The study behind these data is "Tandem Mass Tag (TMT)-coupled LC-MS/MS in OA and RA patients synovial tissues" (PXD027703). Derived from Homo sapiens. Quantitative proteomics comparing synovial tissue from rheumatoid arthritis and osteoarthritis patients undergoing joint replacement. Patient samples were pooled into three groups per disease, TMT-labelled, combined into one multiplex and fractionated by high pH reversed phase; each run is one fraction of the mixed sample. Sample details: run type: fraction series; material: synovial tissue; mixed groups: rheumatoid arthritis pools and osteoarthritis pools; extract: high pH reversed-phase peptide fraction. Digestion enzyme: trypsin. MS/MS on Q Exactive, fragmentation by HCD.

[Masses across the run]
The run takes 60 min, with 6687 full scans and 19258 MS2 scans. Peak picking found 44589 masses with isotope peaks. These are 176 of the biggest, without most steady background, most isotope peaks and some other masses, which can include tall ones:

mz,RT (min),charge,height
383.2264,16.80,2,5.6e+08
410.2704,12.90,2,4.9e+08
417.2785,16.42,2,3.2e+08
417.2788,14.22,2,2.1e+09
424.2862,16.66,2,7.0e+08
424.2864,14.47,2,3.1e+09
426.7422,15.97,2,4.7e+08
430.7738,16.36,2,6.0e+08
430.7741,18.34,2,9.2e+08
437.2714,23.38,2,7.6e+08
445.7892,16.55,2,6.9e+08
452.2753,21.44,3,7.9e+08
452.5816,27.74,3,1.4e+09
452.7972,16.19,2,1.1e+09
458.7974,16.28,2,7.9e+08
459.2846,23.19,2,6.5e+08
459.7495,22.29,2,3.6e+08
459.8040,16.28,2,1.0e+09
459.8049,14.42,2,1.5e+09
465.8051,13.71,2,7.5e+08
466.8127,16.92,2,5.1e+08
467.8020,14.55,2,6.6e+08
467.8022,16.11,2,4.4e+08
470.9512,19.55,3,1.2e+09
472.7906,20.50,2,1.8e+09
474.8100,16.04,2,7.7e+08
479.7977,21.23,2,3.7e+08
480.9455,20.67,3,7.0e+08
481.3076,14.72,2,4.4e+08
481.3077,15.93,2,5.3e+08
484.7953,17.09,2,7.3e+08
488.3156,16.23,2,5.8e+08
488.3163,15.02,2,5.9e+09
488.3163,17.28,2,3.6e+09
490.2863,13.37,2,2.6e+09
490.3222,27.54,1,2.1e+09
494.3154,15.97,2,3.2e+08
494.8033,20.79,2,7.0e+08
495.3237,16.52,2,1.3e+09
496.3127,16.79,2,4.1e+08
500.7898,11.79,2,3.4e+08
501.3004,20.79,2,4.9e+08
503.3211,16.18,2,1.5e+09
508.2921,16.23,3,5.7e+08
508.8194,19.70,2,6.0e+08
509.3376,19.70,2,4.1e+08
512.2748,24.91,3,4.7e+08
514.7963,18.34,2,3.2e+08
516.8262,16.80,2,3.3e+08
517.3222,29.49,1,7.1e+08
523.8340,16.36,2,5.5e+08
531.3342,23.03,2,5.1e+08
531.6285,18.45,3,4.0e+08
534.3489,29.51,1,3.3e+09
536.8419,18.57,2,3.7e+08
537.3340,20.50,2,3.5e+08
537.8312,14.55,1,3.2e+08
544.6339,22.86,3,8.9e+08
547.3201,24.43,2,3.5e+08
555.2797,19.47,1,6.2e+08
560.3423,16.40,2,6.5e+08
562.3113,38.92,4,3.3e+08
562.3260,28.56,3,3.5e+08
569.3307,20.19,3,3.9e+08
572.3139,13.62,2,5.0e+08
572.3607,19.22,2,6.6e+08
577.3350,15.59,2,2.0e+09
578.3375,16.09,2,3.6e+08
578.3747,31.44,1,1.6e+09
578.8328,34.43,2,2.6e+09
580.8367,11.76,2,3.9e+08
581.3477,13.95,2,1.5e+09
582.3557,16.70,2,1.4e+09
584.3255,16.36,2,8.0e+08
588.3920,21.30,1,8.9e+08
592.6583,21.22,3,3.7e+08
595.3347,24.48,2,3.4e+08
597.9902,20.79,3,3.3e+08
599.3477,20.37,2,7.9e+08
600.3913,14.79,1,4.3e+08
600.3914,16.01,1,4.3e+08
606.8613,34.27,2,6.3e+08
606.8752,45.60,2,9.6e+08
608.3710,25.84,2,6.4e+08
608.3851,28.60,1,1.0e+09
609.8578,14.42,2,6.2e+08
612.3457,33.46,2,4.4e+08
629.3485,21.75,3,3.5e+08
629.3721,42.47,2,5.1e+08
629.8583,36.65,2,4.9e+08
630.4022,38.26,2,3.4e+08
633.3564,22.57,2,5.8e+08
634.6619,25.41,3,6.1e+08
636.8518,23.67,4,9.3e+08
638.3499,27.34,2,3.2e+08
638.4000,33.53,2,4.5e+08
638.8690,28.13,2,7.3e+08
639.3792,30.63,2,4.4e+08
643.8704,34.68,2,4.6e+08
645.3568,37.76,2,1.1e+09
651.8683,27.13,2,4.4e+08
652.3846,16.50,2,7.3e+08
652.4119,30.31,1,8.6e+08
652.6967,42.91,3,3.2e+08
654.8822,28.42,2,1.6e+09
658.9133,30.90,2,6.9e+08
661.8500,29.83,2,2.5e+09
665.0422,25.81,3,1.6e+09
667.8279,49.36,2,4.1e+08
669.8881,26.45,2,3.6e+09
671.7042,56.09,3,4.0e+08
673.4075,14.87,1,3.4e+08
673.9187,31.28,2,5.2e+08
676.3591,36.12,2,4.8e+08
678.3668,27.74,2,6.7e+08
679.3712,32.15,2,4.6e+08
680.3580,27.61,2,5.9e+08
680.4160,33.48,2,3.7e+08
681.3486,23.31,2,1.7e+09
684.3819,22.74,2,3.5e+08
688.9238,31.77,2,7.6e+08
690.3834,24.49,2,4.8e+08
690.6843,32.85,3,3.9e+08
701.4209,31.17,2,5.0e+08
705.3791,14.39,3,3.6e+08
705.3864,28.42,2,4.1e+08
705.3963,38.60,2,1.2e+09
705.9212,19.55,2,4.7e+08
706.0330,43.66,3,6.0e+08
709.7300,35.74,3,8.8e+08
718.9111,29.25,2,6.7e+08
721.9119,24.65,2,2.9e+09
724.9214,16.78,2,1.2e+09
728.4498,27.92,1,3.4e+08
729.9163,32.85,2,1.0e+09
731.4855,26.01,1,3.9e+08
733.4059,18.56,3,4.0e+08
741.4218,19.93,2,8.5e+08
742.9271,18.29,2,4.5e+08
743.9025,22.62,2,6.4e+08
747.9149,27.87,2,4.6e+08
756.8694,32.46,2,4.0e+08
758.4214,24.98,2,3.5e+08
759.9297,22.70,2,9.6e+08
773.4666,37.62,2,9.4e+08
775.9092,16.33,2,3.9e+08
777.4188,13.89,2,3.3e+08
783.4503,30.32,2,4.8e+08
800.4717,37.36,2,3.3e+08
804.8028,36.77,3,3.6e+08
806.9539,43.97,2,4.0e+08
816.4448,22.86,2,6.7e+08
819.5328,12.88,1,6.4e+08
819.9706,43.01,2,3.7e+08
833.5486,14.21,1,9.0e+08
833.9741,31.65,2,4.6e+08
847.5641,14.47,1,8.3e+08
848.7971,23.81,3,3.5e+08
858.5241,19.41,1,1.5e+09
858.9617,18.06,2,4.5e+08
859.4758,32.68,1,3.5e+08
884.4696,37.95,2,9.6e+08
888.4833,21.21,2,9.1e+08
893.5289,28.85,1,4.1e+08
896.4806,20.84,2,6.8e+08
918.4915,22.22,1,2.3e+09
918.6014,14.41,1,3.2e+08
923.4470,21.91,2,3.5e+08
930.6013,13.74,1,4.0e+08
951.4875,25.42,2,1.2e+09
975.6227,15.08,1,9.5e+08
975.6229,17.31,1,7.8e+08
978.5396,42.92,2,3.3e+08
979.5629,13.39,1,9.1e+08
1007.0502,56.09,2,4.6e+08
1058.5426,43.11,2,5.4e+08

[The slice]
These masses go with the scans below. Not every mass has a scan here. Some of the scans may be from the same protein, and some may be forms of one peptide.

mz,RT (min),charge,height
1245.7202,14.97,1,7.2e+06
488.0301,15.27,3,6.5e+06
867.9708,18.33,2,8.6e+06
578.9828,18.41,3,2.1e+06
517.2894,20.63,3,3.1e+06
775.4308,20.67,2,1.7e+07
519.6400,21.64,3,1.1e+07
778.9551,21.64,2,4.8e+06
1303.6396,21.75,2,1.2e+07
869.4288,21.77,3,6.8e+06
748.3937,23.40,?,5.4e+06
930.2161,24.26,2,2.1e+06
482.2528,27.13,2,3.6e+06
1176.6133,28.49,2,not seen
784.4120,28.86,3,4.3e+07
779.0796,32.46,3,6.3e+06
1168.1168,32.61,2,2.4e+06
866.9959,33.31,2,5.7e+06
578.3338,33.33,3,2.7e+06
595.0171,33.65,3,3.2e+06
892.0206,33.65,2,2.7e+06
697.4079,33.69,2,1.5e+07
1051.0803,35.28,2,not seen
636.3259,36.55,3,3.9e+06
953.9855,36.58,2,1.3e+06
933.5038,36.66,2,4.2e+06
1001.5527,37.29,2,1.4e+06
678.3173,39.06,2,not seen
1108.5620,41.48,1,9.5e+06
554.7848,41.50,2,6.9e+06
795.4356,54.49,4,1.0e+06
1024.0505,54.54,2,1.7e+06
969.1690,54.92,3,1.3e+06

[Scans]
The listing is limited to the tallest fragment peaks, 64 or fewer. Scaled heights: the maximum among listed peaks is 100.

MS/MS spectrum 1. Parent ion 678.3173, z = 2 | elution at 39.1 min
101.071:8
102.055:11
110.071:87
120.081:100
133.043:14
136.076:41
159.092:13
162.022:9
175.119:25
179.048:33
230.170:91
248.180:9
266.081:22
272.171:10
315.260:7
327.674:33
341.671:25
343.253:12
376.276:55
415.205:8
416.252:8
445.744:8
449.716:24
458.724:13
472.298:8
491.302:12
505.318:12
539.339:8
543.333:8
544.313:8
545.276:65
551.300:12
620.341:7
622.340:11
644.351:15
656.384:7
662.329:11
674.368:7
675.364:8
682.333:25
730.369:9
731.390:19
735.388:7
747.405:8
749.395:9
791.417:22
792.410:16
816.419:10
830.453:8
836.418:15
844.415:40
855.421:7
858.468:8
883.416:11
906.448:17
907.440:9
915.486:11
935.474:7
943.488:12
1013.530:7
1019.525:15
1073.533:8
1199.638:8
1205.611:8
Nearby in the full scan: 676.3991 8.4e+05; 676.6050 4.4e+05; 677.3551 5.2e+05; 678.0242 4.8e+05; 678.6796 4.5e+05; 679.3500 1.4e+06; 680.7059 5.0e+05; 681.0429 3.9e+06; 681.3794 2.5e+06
Ions assigned: immonium Q 101.071 | immonium E 102.055 | immonium F 120.081 | immonium C(cam) 133.043 | immonium W 159.092 | y1 179.048 | intact tag 230.170 | y2 266.081 | b1 416.252 | b2 544.313 | b4 730.369 | a5 816.419 | b5 844.415 | a6 915.486 | b6 943.488 | b7-NH3 1073.533
Plausible peptides:
  (tmt)-WQEGNVFSC(cam) (confidence 90%)
From: Immunoglobulin heavy constant gamma 4 (IGHG4, P01861)

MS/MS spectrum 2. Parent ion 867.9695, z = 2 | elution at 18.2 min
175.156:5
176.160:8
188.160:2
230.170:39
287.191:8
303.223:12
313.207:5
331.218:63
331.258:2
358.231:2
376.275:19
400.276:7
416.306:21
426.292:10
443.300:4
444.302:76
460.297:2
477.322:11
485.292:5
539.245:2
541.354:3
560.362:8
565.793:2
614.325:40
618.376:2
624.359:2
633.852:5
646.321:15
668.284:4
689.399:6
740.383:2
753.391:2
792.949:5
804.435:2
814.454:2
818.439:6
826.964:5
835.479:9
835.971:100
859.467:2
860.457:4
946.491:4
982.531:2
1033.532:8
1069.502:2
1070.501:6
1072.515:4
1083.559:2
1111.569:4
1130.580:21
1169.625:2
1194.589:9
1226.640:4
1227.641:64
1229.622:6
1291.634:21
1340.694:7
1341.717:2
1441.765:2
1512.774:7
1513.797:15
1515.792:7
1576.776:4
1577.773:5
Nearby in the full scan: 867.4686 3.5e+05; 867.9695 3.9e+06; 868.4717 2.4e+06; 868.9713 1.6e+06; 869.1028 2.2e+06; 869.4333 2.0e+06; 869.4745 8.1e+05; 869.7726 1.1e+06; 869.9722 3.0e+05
Ions assigned: intact tag 230.170 | a1 303.223 | b1 331.218 | y1 376.275 | a2 416.306 | b2-H2O 426.292 | b2 444.302 | y2-NH3 460.297 | y2 477.322 | internal PPSQE 539.245 | b3 541.354 | y3-CH4SO 560.362 | y9-CH4SO^2 614.325 | y3 624.359 | y9^2 646.321 | internal PPSQEE 668.284 | y4-CH4SO 689.399 | y4 753.391 | y5-CH4SO 818.439 | b6-H2O 835.479 | precursor-CH4SO^2 835.971 | precursor-NH3^2 859.467 | b7 982.531 | y7-CH4SO 1033.532 | b8 1111.569 | y8-CH4SO 1130.580 | y8 1194.589 | y9-CH4SO 1227.641 | y9 1291.634
Plausible peptides:
  (tmt)-TLPPSQEEM(ox)TK(tmt) (confidence 99%)
From: Immunoglobulin heavy constant gamma 4 (IGHG4, P01861)

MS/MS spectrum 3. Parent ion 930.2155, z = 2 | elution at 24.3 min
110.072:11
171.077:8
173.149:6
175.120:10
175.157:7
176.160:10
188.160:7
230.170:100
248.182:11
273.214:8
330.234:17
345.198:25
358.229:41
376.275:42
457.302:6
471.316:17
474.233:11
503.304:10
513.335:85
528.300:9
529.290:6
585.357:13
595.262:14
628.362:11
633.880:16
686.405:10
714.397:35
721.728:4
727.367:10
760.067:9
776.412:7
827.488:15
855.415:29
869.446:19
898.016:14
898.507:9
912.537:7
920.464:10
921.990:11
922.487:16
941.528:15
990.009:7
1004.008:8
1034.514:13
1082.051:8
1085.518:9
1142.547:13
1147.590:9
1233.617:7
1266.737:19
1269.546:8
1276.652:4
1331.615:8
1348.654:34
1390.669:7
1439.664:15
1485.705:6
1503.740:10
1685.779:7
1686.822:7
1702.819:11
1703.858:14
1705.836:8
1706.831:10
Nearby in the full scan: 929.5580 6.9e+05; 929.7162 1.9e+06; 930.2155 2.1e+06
Ions assigned: nothing assigned
Plausible peptides: no reliable match
Seems to contain ions of: (tmt)-QLNEINYEDHK(tmt) (2+, m/z 931.00): y1 376.275 | b2 471.316 | y2 513.335 | b3 585.357 | y3 628.362 | b4 714.397 | b5 827.488 | y5 920.464 | b6 941.528 | y6 1034.514 | y7 1147.590 | b9 1348.654

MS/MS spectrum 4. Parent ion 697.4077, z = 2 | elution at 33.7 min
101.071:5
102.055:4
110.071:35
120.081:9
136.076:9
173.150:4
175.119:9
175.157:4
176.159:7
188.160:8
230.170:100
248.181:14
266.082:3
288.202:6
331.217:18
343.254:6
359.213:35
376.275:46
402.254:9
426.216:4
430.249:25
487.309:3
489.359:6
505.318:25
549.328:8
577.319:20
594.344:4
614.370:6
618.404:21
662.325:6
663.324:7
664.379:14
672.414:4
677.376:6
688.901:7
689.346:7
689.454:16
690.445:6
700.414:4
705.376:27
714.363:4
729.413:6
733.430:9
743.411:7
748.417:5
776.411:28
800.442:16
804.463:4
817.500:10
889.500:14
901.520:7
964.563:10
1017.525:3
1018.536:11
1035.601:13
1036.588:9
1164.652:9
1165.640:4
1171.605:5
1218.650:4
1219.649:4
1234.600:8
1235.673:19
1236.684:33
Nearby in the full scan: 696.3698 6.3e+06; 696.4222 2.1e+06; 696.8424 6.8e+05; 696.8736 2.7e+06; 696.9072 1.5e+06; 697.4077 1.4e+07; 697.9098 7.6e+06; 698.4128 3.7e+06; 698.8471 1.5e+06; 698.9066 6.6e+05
Ions assigned: immonium Q 101.071 | immonium E 102.055 | immonium F 120.081 | intact tag 230.170 | a1 331.217 | b1 359.213 | y1 376.275 | a2 402.254 | b2 430.249 | y2-H2O 487.309 | y2 505.318 | a3 549.328 | b3 577.319 | y3 618.404 | y4-NH3 672.414 | precursor-NH3^2 688.901 | b4 705.376 | a5 748.417 | b5 776.411 | y5 817.500 | b6 889.500 | y6 964.563 | b7 1018.536 | y7 1035.601
Plausible peptides:
  (tmt)-EAFQALEK(tmt) (confidence 99%)
From: Twinfilin-1 (TWF1, Q12792)

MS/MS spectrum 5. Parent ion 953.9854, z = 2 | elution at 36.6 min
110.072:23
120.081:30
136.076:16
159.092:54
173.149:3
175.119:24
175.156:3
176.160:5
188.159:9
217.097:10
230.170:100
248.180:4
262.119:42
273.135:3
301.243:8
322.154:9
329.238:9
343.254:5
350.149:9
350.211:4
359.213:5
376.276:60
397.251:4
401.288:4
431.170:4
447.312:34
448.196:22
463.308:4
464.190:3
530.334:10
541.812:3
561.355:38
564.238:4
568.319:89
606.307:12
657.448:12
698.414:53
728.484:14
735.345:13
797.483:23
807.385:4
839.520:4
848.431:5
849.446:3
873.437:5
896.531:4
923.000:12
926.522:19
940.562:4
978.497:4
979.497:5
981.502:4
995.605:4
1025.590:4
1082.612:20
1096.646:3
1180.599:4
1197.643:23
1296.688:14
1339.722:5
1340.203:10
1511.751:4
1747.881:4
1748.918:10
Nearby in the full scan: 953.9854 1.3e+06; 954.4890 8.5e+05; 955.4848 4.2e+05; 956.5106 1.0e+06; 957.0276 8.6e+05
Ions assigned: immonium H 110.072 | immonium F 120.081 | immonium Y 136.076 | immonium W 159.092 | intact tag 230.170 | b2 262.119 | internal WY-CO 322.154 | internal WY 350.149 | y1 376.276 | b3-NH3 431.170 | y2 447.312 | b3 448.196 | internal NWY 464.190 | y8^2 541.812 | y3 561.355 | y4 698.414 | y5 797.483 | y6 926.522 | y7 1025.590 | y8 1082.612 | y9 1197.643
Plausible peptides:
  FNWYVDGVEVHNAK(tmt) (confidence 99%)
From: Immunoglobulin heavy constant gamma 4 (IGHG4, P01861) (or a close relative)

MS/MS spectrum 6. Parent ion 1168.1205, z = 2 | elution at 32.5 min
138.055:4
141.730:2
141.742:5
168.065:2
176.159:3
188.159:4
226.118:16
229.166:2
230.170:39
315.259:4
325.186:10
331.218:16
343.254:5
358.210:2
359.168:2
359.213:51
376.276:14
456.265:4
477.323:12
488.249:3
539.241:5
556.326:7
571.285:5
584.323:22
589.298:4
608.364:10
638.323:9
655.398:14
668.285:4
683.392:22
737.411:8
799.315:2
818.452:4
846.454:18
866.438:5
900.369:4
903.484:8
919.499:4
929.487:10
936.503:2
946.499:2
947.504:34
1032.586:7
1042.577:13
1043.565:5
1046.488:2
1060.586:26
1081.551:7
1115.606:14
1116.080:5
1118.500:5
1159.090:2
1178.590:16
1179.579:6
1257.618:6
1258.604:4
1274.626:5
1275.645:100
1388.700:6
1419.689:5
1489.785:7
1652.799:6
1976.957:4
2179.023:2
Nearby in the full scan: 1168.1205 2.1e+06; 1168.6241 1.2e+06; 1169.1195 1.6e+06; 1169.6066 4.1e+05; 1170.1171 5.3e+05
Ions assigned: internal PQ 226.118 | intact tag 230.170 | internal PQV 325.186 | a1 331.218 | b1 359.213 | y1 376.276 | b2 456.265 | y2 477.323 | internal PQVY 488.249 | internal PPSQE 539.241 | a3 556.326 | b3 584.323 | internal PQVYT 589.298 | y3 608.364 | y9^2 638.323 | a4 655.398 | internal PPSQEE 668.285 | b4 683.392 | y4 737.411 | b5 846.454 | b6-H2O 929.487 | b6 947.504 | a7 1032.586 | b7-H2O 1042.577 | b7-NH3 1043.565 | b7 1060.586 | y8 1178.590 | y9 1275.645 | y11 1489.785
Plausible peptides:
  (tmt)-EPQVYTLPPSQEEMTK(tmt) (confidence 99%)
From: Immunoglobulin heavy constant gamma 4 (IGHG4, P01861)

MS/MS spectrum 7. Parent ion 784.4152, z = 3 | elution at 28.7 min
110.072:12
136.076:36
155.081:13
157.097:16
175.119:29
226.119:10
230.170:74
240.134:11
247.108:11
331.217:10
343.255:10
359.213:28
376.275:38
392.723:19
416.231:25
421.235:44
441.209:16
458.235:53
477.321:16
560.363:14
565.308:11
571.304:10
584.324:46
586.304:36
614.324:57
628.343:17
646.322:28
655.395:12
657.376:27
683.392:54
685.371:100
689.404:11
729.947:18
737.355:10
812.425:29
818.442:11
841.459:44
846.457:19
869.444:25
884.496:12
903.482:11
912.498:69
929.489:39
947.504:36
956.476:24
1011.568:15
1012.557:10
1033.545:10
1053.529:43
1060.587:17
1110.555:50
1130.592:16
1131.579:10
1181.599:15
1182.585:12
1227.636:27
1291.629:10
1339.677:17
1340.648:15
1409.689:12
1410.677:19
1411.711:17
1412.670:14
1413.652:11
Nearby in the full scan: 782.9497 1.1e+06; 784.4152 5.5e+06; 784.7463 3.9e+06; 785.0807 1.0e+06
Relative to scan 6, the neutral mass is about 16.00 Da heavier. Shared peaks include that scan's b1, b3, b4, b5, b6, b7, y1 and y2. Moved by the same mass, divided by the ion's charge: scan 6's y9 to 1291.629, y9^2 to 646.322.
Ions assigned: immonium Y 136.076 | intact tag 230.170 | a1 331.217 | b1 359.213 | y1 376.275 | y2 477.321 | y3-CH4SO 560.363 | b3 584.324 | y9-CH4SO^2 614.324 | y9^2 646.322 | a4 655.395 | b4 683.392 | y4-CH4SO 689.404 | y5-CH4SO 818.442 | b5 846.457 | b6-H2O 929.489 | b6 947.504 | b7 1060.587 | y8-CH4SO 1130.592 | y9-CH4SO 1227.636 | y9 1291.629
Plausible peptides:
  (tmt)-EPQVYTLPPSQEEM(ox)TK(tmt) (confidence 99%)
From: Immunoglobulin heavy constant gamma 4 (IGHG4, P01861)

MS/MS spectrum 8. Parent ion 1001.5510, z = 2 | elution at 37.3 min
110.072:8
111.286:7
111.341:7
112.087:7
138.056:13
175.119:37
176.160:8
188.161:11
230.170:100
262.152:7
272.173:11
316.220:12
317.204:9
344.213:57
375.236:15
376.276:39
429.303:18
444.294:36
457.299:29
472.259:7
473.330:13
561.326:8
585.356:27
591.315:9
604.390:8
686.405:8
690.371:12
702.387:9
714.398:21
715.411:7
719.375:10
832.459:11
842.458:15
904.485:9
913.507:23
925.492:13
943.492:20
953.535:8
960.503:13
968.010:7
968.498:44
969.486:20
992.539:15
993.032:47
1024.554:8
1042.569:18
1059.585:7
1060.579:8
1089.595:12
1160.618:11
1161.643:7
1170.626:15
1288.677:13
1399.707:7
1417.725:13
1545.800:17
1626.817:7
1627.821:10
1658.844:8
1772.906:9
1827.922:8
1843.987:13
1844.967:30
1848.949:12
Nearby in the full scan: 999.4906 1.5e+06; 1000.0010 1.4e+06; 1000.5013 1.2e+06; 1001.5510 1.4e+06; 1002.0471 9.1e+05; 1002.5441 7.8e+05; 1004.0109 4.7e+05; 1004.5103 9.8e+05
Ions assigned: immonium R-NH3 112.087 | y1 175.119 | intact tag 230.170 | y2 262.152 | a1 316.220 | b1 344.213 | y3 375.236 | a2 429.303 | b2 457.299 | b3 585.356 | y5 591.315 | a4 686.405 | b4 714.398 | y6 719.375 | y7 832.459 | b5 842.458 | b6-H2O 925.492 | b6 943.492 | y8 960.503 | precursor-H2O^2 992.539 | precursor-NH3^2 993.032 | b7-H2O 1024.554 | b7 1042.569 | y9 1059.585 | y9 iso1 1060.579 | y10 1160.618 | b8 1170.626 | y11 1288.677 | y12-H2O 1399.707 | y12 1417.725 | y13 1545.800 | b12 1627.821 | y14 1658.844
Plausible peptides:
  (tmt)-NLQEQTVQLQSELSR (confidence 90%)
From: Nucleoprotein TPR (TPR, P12270)

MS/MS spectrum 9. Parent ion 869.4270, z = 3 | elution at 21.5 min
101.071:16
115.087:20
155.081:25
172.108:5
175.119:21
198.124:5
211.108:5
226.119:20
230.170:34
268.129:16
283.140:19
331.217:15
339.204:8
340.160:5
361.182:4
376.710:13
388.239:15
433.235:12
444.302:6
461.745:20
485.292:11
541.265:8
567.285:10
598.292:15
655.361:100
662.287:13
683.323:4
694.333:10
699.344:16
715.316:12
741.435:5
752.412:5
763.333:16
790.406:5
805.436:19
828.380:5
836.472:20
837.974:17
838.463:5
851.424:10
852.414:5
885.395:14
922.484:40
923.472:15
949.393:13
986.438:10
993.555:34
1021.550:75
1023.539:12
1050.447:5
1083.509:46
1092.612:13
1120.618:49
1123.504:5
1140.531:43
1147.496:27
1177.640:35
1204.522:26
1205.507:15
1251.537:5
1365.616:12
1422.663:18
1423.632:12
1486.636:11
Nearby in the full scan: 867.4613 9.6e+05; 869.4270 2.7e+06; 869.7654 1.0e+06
Ions assigned: immonium Q 101.071 | internal GP 155.081 | y1 175.119 | internal PQ-CO 198.124 | internal PP(ox) 211.108 | internal PQ 226.119 | intact tag 230.170 | internal GPP(ox) 268.129 | internal GPQ 283.140 | b1 331.217 | internal GPQG 340.160 | y3 361.182 | b2 388.239 | b3 485.292 | y6-CH4SO 598.292 | b5 655.361 | y6 662.287 | y14-CH4SO^2 683.323 | y7-CH4SO 699.344 | y14^2 715.316 | b6 752.412 | y7 763.333 | y8-CH4SO 828.380 | b8 922.484 | y9 949.393 | a9 993.555 | b9 1021.550 | y10 1050.447 | y11-CH4SO 1083.509 | b10 1120.618 | y12-CH4SO 1140.531 | y11 1147.496 | b11 1177.640 | y12 1204.522 | y15-CH4SO 1422.663 | y15 1486.636
Plausible peptides:
  (tmt)-TGPP(ox)GPP(ox)GVVGPQGPTGETGPM(ox)GER (confidence 60%)
  (tmt)-TGPP(ox)GPP(ox)GVVGPQGPTGETGP(ox)MGER (confidence 15%)
  anything else (confidence 25%)
The doubt is over which residue is modified.
From: Collagen alpha-1(V) chain (COL5A1, P20908), if the peptide is right

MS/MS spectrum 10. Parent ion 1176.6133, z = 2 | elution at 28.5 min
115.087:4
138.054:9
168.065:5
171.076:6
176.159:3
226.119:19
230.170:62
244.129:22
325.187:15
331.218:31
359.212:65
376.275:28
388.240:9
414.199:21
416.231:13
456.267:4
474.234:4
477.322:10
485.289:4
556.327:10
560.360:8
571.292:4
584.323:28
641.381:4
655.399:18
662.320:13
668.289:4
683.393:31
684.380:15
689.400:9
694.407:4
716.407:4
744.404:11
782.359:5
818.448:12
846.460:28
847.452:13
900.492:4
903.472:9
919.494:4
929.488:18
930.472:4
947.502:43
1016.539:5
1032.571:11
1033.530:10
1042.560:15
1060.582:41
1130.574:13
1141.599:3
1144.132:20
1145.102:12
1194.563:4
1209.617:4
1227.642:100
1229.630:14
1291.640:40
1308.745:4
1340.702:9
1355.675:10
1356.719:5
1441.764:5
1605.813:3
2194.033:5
Ions assigned: internal PQ 226.119 | intact tag 230.170 | internal PQV 325.187 | a1 331.218 | b1 359.212 | y1 376.275 | b2 456.267 | y2 477.322 | a3 556.327 | y3-CH4SO 560.360 | b3 584.323 | a4 655.399 | internal PPSQEE 668.289 | b4 683.393 | y4-CH4SO 689.400 | y5-CH4SO 818.448 | b5 846.460 | b6-H2O 929.488 | b6-NH3 930.472 | b6 947.502 | y7-CH4SO 1033.530 | b7 1060.582 | y9-CH4SO 1227.642 | y9 1291.640 | y11-CH4SO 1441.764
Plausible peptides:
  (tmt)-EPQVYTLPPSQEEM(ox)TK(tmt) isolated at M+1 (confidence 75%)
  (tmt)-EPQVYTLP(ox)PSQEEMTK(tmt) isolated at M+1 (confidence 10%)
  (tmt)-EPQVYTLPP(ox)SQEEMTK(tmt) isolated at M+1 (confidence 10%)
The doubt is over which residue is modified.
From: Immunoglobulin heavy constant gamma 4 (IGHG4, P01861)

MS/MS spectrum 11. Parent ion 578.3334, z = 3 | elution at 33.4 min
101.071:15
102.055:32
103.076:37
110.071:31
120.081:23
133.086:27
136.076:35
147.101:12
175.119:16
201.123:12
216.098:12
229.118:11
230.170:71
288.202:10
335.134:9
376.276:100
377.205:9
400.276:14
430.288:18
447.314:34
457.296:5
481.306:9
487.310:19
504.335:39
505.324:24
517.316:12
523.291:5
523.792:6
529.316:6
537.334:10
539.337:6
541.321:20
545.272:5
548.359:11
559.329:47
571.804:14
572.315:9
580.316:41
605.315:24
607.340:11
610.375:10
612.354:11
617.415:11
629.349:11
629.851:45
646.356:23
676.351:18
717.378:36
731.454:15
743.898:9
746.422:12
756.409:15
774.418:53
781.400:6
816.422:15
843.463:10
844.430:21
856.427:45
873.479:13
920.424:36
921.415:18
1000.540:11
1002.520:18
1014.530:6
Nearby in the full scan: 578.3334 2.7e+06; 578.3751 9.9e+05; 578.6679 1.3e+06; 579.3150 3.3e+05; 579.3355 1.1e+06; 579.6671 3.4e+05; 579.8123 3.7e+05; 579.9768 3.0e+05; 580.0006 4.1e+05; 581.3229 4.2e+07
Ions assigned: immonium Q 101.071 | immonium E 102.055 | intact tag 230.170 | y1 376.276 | b2 430.288 | y2-NH3 487.310 | y2 504.335 | b3-H2O 541.321 | b3 559.329 | y3 617.415 | b4 646.356 | y4 731.454 | a5 746.422 | b5-H2O 756.409 | b5 774.418 | y5-NH3 843.463 | b6 873.479 | b7 1002.520
Plausible peptides:
  (tmt)-SLESQVENLQK(tmt) (confidence 99%)
From: Nucleoprotein TPR (TPR, P12270)

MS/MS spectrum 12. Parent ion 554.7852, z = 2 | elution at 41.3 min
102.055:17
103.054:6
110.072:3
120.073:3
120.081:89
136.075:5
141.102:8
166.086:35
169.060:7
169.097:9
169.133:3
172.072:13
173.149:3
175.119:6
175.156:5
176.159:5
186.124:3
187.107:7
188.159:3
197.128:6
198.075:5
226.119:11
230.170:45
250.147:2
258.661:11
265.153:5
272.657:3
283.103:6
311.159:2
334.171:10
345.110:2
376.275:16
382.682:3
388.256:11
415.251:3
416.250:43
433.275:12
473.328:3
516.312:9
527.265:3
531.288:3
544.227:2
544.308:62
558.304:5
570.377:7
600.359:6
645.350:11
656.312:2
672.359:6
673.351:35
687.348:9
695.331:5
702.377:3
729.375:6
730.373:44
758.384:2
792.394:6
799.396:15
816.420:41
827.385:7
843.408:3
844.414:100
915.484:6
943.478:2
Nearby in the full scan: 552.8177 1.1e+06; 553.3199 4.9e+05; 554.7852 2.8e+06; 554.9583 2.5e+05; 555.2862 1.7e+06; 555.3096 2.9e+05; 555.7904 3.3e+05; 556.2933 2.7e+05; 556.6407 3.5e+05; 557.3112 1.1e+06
Compared with scan 1, the neutral mass is about 247.06 Da lighter. Shared peaks include that scan's b1, b2, b4, b5 and b6.
Ions assigned: immonium E 102.055 | immonium F 120.081 | y1 166.086 | internal GN 172.072 | intact tag 230.170 | y2 265.153 | a1 388.256 | b1 416.250 | a2 516.312 | b2 544.308 | a3 645.350 | b3 673.351 | a4 702.377 | b4 730.373 | a5 816.420 | b5-NH3 827.385 | b5 844.414 | a6 915.484 | b6 943.478
Plausible peptides:
  (tmt)-WQEGNVF (confidence 98%)
From: Immunoglobulin heavy constant gamma 4 (IGHG4, P01861)

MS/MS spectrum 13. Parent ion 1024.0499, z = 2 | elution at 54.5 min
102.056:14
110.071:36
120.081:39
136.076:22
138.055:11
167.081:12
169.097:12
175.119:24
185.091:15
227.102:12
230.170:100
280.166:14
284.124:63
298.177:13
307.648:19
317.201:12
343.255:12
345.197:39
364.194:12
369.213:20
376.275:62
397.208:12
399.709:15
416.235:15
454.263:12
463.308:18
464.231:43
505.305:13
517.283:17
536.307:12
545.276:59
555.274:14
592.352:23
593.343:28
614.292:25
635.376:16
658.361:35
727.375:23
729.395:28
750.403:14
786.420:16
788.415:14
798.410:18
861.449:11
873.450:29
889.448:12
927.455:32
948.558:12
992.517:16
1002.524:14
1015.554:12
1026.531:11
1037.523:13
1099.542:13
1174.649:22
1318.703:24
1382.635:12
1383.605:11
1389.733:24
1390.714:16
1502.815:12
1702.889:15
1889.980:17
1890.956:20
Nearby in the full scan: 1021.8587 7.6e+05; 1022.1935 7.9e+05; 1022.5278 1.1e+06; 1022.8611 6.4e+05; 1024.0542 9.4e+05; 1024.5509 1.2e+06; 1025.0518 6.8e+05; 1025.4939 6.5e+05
Ions assigned: immonium E 102.056 | immonium F 120.081 | y1 175.119 | intact tag 230.170 | a1 317.201 | b1 345.197 | b2 416.235 | a3 517.283 | b3 545.276 | y5 593.343 | b4 658.361 | b5 729.395 | b6 786.420 | b7 873.450 | y8 948.558 | b9 1099.542 | y10 1174.649 | y12 1318.703 | y13 1389.733 | y14 1502.815 | y16 1702.889
Plausible peptides:
  (tmt)-DAELAGSPELLEFLGTR (confidence 99%)
From: HCLS1-binding protein 3 (HS1BP3, Q53T59)

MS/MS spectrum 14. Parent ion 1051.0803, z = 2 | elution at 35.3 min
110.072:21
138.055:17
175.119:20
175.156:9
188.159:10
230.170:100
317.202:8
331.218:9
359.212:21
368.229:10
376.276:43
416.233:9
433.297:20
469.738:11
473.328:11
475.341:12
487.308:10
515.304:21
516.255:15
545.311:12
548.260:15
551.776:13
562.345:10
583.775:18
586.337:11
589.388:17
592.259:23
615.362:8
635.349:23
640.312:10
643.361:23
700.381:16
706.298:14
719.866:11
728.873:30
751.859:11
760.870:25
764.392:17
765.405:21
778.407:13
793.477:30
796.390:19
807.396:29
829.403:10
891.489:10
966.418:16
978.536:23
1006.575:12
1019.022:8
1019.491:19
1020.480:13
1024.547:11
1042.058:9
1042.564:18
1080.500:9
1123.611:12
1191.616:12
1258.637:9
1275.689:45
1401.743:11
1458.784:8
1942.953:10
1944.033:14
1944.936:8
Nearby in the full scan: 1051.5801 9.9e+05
Ions assigned: intact tag 230.170 | a1 331.218 | b1 359.212 | y1 376.276 | b2 416.233 | y2 433.297 | a3 487.308 | b3 515.304 | y3-NH3 545.311 | y3 562.345 | a4 615.362 | b4 643.361 | b5 700.381 | y5 778.407 | y6 891.489 | y7 978.536 | b8 1024.547 | precursor-H2O^2 1042.058 | precursor-NH3^2 1042.564 | b9 1123.611 | y12 1458.784
Plausible peptides:
  (tmt)-EGVQGPLNVSLSEEGK(tmt) (confidence 99%)
From: Nucleoprotein TPR (TPR, P12270)

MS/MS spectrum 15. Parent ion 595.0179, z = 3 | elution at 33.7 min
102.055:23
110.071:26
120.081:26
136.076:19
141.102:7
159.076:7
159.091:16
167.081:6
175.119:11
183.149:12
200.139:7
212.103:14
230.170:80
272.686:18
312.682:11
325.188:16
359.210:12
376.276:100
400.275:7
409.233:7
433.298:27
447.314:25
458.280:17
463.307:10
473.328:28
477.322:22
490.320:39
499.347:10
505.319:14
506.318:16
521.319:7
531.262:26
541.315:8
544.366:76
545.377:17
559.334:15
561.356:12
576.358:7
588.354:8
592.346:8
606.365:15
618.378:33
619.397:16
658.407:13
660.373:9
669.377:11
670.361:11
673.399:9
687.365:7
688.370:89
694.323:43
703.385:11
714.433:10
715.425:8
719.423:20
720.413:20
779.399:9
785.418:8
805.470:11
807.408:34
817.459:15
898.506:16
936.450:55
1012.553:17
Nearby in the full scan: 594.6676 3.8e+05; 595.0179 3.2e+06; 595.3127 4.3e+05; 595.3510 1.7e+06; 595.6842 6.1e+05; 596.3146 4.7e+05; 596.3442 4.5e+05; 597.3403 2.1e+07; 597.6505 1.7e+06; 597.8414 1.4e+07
Ions assigned: immonium E 102.055 | intact tag 230.170 | y3^2 272.686 | internal PLN 325.188 | b1 359.210 | y1 376.276 | y2 447.314 | b2 458.280 | b3-H2O 541.315 | y3 544.366 | b3 559.334 | y4 658.407 | a4 660.373 | b4-H2O 670.361 | b4 688.370 | b5 785.418 | b6 898.506 | b7 1012.553
Plausible peptides:
  (tmt)-EVTEPLNLNPAK(tmt) (confidence 99%)
From: N-acylneuraminate cytidylyltransferase (CMAS, Q8NFW8)

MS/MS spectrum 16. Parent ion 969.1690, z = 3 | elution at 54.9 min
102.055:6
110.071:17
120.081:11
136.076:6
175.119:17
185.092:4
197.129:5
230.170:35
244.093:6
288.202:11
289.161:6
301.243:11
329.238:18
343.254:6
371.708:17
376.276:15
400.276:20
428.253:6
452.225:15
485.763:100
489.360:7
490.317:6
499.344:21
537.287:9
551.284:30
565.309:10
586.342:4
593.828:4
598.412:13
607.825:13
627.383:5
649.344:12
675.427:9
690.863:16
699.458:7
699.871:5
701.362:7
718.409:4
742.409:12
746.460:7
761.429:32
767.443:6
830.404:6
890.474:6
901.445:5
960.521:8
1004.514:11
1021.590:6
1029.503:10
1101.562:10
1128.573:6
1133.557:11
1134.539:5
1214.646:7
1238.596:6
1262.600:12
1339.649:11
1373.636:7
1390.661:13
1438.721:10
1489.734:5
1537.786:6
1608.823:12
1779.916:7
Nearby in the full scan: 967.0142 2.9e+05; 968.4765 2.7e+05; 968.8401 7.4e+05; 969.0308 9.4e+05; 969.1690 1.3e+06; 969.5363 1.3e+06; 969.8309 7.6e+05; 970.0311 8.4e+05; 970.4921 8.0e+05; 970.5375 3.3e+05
Ions assigned: nothing assigned
Plausible peptides: unknown

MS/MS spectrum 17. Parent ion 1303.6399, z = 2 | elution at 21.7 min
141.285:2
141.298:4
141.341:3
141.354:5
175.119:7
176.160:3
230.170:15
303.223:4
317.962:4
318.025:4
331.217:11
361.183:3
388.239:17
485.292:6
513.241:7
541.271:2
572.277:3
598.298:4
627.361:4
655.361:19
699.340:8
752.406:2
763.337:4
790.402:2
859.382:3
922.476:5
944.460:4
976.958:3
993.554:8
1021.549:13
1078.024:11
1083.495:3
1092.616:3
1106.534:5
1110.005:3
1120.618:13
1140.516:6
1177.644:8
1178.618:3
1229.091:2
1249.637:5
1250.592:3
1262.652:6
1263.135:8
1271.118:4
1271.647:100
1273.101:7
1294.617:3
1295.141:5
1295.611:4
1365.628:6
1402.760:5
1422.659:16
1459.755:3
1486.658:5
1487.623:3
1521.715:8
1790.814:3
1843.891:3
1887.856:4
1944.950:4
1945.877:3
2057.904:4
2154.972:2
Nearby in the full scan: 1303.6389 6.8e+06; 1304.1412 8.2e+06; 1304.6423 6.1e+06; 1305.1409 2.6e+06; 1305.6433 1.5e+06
Ions assigned: y1 175.119 | intact tag 230.170 | a1 303.223 | b1 331.217 | y3 361.183 | b2 388.239 | b3 485.292 | y5-CH4SO 541.271 | a5 627.361 | b5 655.361 | y7-CH4SO 699.340 | b6 752.406 | y7 763.337 | b8 922.476 | a9 993.554 | b9 1021.549 | a10 1092.616 | b10 1120.618 | b11 1177.644 | precursor-CH4SO^2 1271.647 | y14-CH4SO 1365.628 | b13 1402.760 | y15-CH4SO 1422.659 | y15 1486.658 | y21-CH4SO 1944.950
Plausible peptides:
  (tmt)-TGPP(ox)GPP(ox)GVVGPQGPTGETGPM(ox)GER (confidence 55%)
  (tmt)-TGPP(ox)GPP(ox)GVVGPQGPTGETGP(ox)MGER (confidence 15%)
  anything else (confidence 30%)
The doubt is over which residue is modified.
From: Collagen alpha-1(V) chain (COL5A1, P20908), if the peptide is right

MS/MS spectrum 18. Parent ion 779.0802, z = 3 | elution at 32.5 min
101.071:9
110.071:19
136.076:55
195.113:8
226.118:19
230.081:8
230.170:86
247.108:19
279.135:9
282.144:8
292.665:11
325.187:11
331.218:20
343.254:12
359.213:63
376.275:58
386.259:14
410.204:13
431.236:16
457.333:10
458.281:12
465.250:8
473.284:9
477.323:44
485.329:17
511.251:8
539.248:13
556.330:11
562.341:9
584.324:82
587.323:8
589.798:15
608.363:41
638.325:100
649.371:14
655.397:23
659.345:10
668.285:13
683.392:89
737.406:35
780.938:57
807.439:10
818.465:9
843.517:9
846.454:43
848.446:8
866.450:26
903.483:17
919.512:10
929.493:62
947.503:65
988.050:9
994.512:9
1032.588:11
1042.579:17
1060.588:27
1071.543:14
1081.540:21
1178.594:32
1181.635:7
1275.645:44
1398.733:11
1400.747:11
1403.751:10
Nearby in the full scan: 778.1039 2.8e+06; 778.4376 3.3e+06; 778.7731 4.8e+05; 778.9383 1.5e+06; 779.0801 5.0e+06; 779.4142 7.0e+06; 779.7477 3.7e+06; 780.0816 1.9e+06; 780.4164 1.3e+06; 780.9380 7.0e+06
Same neutral mass as scan 6, at another charge and at about the same time. Shared peaks include that scan's b7, y1, y2, y3, y4, y8, y9 and y9^2.
Ions assigned: immonium Q 101.071 | immonium Y 136.076 | internal PP 195.113 | internal PQ 226.118 | intact tag 230.170 | internal PPS 282.144 | internal PQV 325.187 | a1 331.218 | b1 359.213 | y1 376.275 | internal PPSQ 410.204 | y2 477.323 | internal PPSQE 539.248 | a3 556.330 | b3 584.324 | y8^2 589.798 | y3 608.363 | y9^2 638.325 | a4 655.397 | internal PPSQEE 668.285 | b4 683.392 | y4 737.406 | a5 818.465 | b5 846.454 | y5-H2O 848.446 | y5 866.450 | a6 919.512 | b6-H2O 929.493 | b6 947.503 | y6 994.512 | a7 1032.588 | b7-H2O 1042.579 | b7 1060.588 | y7 1081.540 | y8 1178.594 | y9 1275.645
Plausible peptides:
  (tmt)-EPQVYTLPPSQEEMTK(tmt) (confidence 99%)
From: Immunoglobulin heavy constant gamma 4 (IGHG4, P01861)

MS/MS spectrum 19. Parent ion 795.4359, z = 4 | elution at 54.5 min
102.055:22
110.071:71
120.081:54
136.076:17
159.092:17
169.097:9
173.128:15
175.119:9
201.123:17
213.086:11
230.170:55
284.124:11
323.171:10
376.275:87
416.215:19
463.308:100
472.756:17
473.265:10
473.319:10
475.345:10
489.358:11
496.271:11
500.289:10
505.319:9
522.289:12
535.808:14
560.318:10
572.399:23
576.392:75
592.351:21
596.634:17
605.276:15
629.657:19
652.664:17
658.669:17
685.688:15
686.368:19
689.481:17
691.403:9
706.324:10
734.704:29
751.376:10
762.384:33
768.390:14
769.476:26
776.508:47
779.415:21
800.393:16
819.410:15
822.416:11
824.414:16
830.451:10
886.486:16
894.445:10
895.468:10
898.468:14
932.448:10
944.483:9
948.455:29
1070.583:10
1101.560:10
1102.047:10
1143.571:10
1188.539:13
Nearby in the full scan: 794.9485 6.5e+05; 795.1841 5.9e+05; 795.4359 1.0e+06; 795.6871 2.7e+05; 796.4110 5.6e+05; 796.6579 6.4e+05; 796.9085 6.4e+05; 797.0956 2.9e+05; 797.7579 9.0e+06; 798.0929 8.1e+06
Ions assigned: immonium E 102.055 | immonium H 110.071 | internal TV-CO 173.128 | internal TV 201.123 | intact tag 230.170 | y1 376.275 | y2 463.308 | y3 576.392 | b11^3 596.634 | b3 605.276 | b12^3 629.657 | b13^3 658.669 | y4 689.481 | b4 706.324 | b15^3 734.704 | b16^3 768.390 | y5 776.508 | b5 819.410 | b11^2 894.445 | b6 948.455 | b15^2 1101.560 | b16-NH3^2 1143.571
Plausible peptides:
  (tmt)-MEDTLEHTDK(tmt)EVSVETVSILSK(tmt) isolated at M+1 (confidence 99%)
From: A-kinase anchor protein 12 (AKAP12, Q02952)

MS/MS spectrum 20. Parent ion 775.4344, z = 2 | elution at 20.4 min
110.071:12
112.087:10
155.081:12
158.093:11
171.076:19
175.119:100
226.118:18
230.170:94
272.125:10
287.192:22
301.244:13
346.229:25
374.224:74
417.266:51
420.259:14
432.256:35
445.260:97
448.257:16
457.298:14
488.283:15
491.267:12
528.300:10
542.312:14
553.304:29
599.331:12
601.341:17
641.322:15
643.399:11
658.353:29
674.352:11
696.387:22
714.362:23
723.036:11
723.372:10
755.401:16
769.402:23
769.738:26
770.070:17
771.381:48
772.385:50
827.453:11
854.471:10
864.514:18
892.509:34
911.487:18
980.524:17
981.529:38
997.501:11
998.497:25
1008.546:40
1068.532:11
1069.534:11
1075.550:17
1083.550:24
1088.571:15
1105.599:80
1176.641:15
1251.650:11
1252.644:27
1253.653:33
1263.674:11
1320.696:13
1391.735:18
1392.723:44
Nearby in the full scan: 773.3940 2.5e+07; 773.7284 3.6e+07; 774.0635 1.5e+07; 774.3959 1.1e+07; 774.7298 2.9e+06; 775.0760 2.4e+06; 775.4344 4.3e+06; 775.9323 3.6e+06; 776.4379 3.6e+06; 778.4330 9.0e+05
Ions assigned: immonium R-NH3 112.087 | internal PG 155.081 | y1-NH3 158.093 | y1 175.119 | intact tag 230.170 | b1 287.192 | a2 346.229 | b2 374.224 | a3 417.266 | y4 432.256 | b3 445.260 | internal PPGPV 448.257 | b4 542.312 | y11^2 553.304 | y6-NH3 641.322 | y6 658.353 | b6 696.387 | y8 854.471 | a8 864.514 | b8 892.509 | y9 911.487 | y10 1008.546 | y11-NH3 1088.571 | y11 1105.599 | y12 1176.641 | y13 1263.674
Plausible peptides:
  (tmt)-GSAPPGPVPEGSIR (confidence 90%)
From: Glutathione S-transferase omega-1 (GSTO1, P78417)

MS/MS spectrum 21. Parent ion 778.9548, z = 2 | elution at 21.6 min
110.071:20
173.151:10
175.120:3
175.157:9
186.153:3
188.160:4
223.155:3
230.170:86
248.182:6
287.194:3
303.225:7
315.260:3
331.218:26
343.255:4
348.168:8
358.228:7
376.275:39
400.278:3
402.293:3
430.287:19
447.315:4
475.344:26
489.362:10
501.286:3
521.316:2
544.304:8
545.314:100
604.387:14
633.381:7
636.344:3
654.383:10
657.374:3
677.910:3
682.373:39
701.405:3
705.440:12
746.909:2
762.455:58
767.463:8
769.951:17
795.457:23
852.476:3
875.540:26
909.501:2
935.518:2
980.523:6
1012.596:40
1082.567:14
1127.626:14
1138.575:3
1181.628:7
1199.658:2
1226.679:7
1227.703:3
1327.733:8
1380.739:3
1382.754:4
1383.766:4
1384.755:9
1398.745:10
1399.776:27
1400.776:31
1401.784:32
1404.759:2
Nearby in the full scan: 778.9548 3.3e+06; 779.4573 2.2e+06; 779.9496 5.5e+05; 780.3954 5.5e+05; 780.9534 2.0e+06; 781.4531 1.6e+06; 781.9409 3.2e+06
Ions assigned: immonium H 110.071 | intact tag 230.170 | a1 303.225 | b1 331.218 | y1 376.275 | a2 402.293 | b2 430.287 | y2 475.344 | b3 545.314 | y3 604.387 | b4 682.373 | y4 705.440 | y5 762.455 | a5 767.463 | precursor-H2O^2 769.951 | b5 795.457 | b6 852.476 | y6 875.540 | b7-H2O 935.518 | y7 1012.596 | b8 1082.567 | y8 1127.626 | b9 1181.628
Plausible peptides:
  (tmt)-TVDHLGTEVK(tmt) (confidence 99%)
From: Placenta-specific protein 9 (PLAC9, Q5JTB6)

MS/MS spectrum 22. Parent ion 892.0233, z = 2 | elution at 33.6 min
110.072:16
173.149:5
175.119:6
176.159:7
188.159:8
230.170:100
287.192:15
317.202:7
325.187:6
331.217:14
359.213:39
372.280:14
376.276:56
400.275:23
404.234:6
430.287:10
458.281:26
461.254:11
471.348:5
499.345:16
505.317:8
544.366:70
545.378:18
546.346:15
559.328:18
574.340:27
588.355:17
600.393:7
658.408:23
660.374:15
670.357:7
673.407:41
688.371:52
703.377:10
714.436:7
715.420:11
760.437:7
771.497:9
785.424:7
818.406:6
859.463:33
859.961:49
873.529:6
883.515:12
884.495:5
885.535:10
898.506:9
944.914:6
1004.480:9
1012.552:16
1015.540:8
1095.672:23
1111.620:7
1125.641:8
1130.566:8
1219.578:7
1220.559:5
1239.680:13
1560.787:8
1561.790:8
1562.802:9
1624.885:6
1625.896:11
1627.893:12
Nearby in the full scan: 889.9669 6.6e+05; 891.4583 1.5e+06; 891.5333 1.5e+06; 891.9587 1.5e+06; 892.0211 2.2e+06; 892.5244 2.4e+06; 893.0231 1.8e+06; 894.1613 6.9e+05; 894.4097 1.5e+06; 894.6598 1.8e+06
Same neutral mass as scan 15, at another charge and at about the same time. The peaks in common include scan 15's b3, b4, b5, b6, b7, y1, y3 and y4.
Ions assigned: intact tag 230.170 | internal PLN 325.187 | a1 331.217 | b1 359.213 | y1 376.276 | a2 430.287 | b2 458.281 | y3 544.366 | b3 559.328 | y4 658.408 | a4 660.374 | b4-H2O 670.357 | b4 688.371 | y5 771.497 | b5 785.424 | precursor-NH3^2 883.515 | y6 885.535 | b6 898.506 | b7 1012.552 | y8 1095.672 | b8 1125.641 | b9 1239.680
Plausible peptides:
  (tmt)-EVTEPLNLNPAK(tmt) (confidence 99%)
From: N-acylneuraminate cytidylyltransferase (CMAS, Q8NFW8)

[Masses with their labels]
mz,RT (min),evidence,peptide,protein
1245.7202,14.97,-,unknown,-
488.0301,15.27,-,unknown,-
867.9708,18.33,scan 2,(tmt)-TLPPSQEEM(ox)TK(tmt),IGHG4
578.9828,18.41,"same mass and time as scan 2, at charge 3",(tmt)-TLPPSQEEM(ox)TK(tmt),IGHG4
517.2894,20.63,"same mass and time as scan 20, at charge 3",(tmt)-GSAPPGPVPEGSIR,GSTO1
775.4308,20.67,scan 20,(tmt)-GSAPPGPVPEGSIR,GSTO1
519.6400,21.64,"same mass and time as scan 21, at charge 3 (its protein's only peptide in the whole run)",(tmt)-TVDHLGTEVK(tmt),PLAC9 (rests on one peptide)
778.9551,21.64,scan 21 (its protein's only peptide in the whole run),(tmt)-TVDHLGTEVK(tmt),PLAC9 (rests on one peptide)
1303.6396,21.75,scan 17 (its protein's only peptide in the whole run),(tmt)-TGPP(ox)GPP(ox)GVVGPQGPTGETGPM(ox)GER (uncertain),"COL5A1, if the peptide is right (rests on one peptide)"
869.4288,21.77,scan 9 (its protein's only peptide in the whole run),(tmt)-TGPP(ox)GPP(ox)GVVGPQGPTGETGPM(ox)GER (uncertain),"COL5A1, if the peptide is right (rests on one peptide)"
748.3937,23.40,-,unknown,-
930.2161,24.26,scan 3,unknown,-
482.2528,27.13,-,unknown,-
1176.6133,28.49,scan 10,(tmt)-EPQVYTLPPSQEEM(ox)TK(tmt) isolated at M+1 (site uncertain),IGHG4
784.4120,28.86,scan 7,(tmt)-EPQVYTLPPSQEEM(ox)TK(tmt),IGHG4
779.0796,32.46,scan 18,(tmt)-EPQVYTLPPSQEEMTK(tmt),IGHG4
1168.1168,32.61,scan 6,(tmt)-EPQVYTLPPSQEEMTK(tmt),IGHG4
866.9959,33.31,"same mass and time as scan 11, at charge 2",(tmt)-SLESQVENLQK(tmt),TPR
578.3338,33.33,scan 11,(tmt)-SLESQVENLQK(tmt),TPR
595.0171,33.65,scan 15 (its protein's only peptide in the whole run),(tmt)-EVTEPLNLNPAK(tmt),CMAS (rests on one peptide)
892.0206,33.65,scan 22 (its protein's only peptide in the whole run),(tmt)-EVTEPLNLNPAK(tmt),CMAS (rests on one peptide)
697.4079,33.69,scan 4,(tmt)-EAFQALEK(tmt),TWF1
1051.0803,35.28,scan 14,(tmt)-EGVQGPLNVSLSEEGK(tmt),TPR
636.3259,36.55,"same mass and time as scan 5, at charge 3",FNWYVDGVEVHNAK(tmt),IGHG4 (or a close relative)
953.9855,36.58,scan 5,FNWYVDGVEVHNAK(tmt),IGHG4 (or a close relative)
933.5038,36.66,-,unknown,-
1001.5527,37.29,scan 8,(tmt)-NLQEQTVQLQSELSR,TPR
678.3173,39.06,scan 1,(tmt)-WQEGNVFSC(cam),IGHG4
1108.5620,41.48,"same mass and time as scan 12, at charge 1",(tmt)-WQEGNVF,IGHG4
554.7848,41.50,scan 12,(tmt)-WQEGNVF,IGHG4
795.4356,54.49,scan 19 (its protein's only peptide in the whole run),(tmt)-MEDTLEHTDK(tmt)EVSVETVSILSK(tmt) isolated at M+1,AKAP12 (rests on one peptide)
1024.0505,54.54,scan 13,(tmt)-DAELAGSPELLEFLGTR,HS1BP3
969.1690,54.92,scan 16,unknown,-

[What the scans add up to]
- Scans 1, 2, 5, 6, 7, 10, 12 and 18: 5 peptides of Immunoglobulin heavy constant gamma 4 (IGHG4, P01861). These scans cover residues 155-168, 225-240 and 297-305 of its 396 residues. 1 of the peptides could also come from a close relative.
- Scans 8, 11 and 14: 3 peptides of Nucleoprotein TPR (TPR, P12270). These scans cover residues 1176-1191, 1492-1502 and 1513-1527 of its 2363 residues.